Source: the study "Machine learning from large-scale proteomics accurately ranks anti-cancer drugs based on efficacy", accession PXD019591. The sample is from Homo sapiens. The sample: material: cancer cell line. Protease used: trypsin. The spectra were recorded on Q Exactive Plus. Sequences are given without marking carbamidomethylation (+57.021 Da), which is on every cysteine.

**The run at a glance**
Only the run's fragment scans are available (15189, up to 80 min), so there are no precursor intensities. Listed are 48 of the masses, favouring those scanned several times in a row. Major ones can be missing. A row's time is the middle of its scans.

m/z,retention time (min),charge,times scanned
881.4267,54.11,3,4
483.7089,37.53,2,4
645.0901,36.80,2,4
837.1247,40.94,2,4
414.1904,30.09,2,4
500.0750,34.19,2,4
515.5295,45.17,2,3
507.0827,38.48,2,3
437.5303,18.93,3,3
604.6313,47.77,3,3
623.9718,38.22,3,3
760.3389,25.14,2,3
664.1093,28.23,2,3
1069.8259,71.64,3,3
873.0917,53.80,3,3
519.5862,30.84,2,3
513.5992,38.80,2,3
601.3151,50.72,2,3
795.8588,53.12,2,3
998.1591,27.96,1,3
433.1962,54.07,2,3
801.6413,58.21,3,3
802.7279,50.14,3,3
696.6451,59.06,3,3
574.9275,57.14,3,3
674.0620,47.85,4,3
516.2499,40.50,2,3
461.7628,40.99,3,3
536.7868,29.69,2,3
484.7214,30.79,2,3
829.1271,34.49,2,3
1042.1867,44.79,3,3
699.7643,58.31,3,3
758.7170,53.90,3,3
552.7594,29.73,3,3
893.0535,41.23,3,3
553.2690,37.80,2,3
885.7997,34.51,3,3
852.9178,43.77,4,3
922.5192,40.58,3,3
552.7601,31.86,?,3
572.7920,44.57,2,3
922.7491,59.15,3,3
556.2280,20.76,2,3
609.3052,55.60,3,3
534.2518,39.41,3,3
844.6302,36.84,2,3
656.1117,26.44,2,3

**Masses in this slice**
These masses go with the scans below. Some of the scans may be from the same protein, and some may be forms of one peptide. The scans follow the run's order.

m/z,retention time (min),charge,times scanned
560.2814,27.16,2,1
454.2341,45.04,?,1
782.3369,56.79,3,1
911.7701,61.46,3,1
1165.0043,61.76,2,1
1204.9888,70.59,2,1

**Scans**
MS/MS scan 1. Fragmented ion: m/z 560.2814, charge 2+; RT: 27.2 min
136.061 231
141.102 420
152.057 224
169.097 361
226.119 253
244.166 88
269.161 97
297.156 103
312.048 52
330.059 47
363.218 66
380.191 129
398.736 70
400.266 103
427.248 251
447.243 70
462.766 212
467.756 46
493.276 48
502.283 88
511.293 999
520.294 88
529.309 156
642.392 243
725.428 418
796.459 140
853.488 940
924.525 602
Assignment: PAGAT(ph)LERPK - near certain, 99%
Assignments: {"244.166": "y2", "400.266": "y3", "529.309": "y4", "642.392": "y5", "169.097": "b2", "226.119": "b3", "297.156": "b4", "725.428": "y6-H3PO4", "363.218": "y6-H3PO4^2", "398.736": "y7-H3PO4^2", "853.488": "y8-H3PO4", "427.248": "y8-H3PO4^2", "924.525": "y9-H3PO4", "462.766": "y9-H3PO4^2", "380.191": "b5-H3PO4", "493.276": "b6-H3PO4", "141.102": "a2", "269.161": "a4", "511.293": "p-H3PO4^2"}

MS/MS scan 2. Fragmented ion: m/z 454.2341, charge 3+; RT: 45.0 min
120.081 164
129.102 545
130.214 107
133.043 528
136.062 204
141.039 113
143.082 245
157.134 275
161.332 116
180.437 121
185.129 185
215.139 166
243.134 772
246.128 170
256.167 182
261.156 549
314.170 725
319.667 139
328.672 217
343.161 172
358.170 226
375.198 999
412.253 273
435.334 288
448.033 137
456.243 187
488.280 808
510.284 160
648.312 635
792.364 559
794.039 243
Assignment: AALEALGSCLNNK - near certain, 99%
Assignments: {"261.156": "y2", "375.198": "y3", "488.280": "y4", "648.312": "y5", "792.364": "y7", "143.082": "b2", "256.167": "b3", "456.243": "b5", "129.102": "y1-H2O", "358.170": "y3-NH3", "157.134": "int(AL-CO)", "185.129": "int(AL)", "215.139": "int(LE-CO)", "243.134": "int(LE)", "314.170": "int(ALE)", "133.043": "imm C(cam)"}

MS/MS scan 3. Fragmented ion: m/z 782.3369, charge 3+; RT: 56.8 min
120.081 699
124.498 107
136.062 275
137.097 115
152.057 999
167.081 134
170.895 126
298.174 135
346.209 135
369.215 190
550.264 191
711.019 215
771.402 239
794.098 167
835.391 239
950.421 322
Assignment: SPLAPSEGAGS(ph)DVFDGDLGM(ox)GAAK - toss-up, 40% / SPLAPS(ph)EGAGSDVFDGDLGM(ox)GAAK - toss-up, 40% / S(ph)PLAPSEGAGSDVFDGDLGM(ox)GAAK - long shot, 10%
Assignments, taking the likeliest candidate: {"346.209": "y4", "550.264": "y6", "835.391": "y9", "950.421": "y10", "298.174": "b3", "369.215": "b4", "771.402": "y9-CH4SO", "167.081": "b2-H2O", "120.081": "imm F"}

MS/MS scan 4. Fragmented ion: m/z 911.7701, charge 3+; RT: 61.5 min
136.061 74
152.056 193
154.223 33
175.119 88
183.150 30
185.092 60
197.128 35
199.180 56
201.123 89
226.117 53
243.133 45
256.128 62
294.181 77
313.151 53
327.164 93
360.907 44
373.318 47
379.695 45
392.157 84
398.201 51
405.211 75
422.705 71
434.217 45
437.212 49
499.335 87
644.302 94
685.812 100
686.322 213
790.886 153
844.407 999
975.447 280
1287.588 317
Assignment: LLQETELVEPLT(ph)PSGAMPNQAQMR - very likely, 90%
Assignments: {"175.119": "y1", "434.217": "y3", "844.407": "y7", "422.705": "y7^2", "975.447": "y8", "1287.588": "y12", "644.302": "y12^2", "685.812": "y13-H3PO4^2", "790.886": "y15-H3PO4^2", "199.180": "a2", "185.092": "int(PS)", "243.133": "int(EL)", "313.151": "int(PSGA)", "392.157": "int(PLT(ph))"}

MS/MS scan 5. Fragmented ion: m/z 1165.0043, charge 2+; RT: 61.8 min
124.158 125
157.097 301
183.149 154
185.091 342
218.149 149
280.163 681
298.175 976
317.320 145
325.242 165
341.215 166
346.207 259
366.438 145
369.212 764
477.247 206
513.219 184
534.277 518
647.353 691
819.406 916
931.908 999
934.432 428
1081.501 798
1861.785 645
Assignment: SPLAPSEGAGS(ph)DVFDGDLGMGAAK - toss-up, 50% / SPLAPS(ph)EGAGSDVFDGDLGMGAAK - long shot, 35%
Assignments, taking the likeliest candidate: {"218.149": "y2", "346.207": "y4", "477.247": "y5", "647.353": "y7", "819.406": "y9", "934.432": "y10", "1081.501": "y11", "185.091": "b2", "298.175": "b3", "369.212": "b4", "931.908": "y20-H3PO4^2", "280.163": "b3-H2O", "157.097": "a2", "341.215": "a4"}

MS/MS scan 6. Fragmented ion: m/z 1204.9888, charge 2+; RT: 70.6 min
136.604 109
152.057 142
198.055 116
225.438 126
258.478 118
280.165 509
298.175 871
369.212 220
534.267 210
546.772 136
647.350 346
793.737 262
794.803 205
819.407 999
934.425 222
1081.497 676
Assignment: SPLAPS(ph)EGAGS(ph)DVFDGDLGMGAAK - very likely, 85%
Assignments: {"534.267": "y6", "647.350": "y7", "819.407": "y9", "934.425": "y10", "1081.497": "y11", "298.175": "b3", "369.212": "b4", "280.165": "b3-H2O"}

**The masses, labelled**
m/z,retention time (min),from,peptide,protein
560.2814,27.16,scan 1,PAGAT(ph)LERPK,ERBB2
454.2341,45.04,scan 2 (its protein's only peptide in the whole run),AALEALGSCLNNK,SHMT2 (rests on one peptide)
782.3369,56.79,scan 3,SPLAPSEGAGS(ph)DVFDGDLGM(ox)GAAK (site uncertain),ERBB2
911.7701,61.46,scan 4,LLQETELVEPLT(ph)PSGAMPNQAQMR,ERBB2
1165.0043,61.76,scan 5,SPLAPSEGAGS(ph)DVFDGDLGMGAAK (site uncertain),ERBB2
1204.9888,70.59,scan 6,SPLAPS(ph)EGAGS(ph)DVFDGDLGMGAAK,ERBB2

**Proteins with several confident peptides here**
- Scans 1, 3, 4, 5 and 6: 3 peptides of Receptor tyrosine-protein kinase erbB-2 (ERBB2, P04626). These scans cover residues 690-713, 1073-1096 and 1162-1171 of its 1255 residues.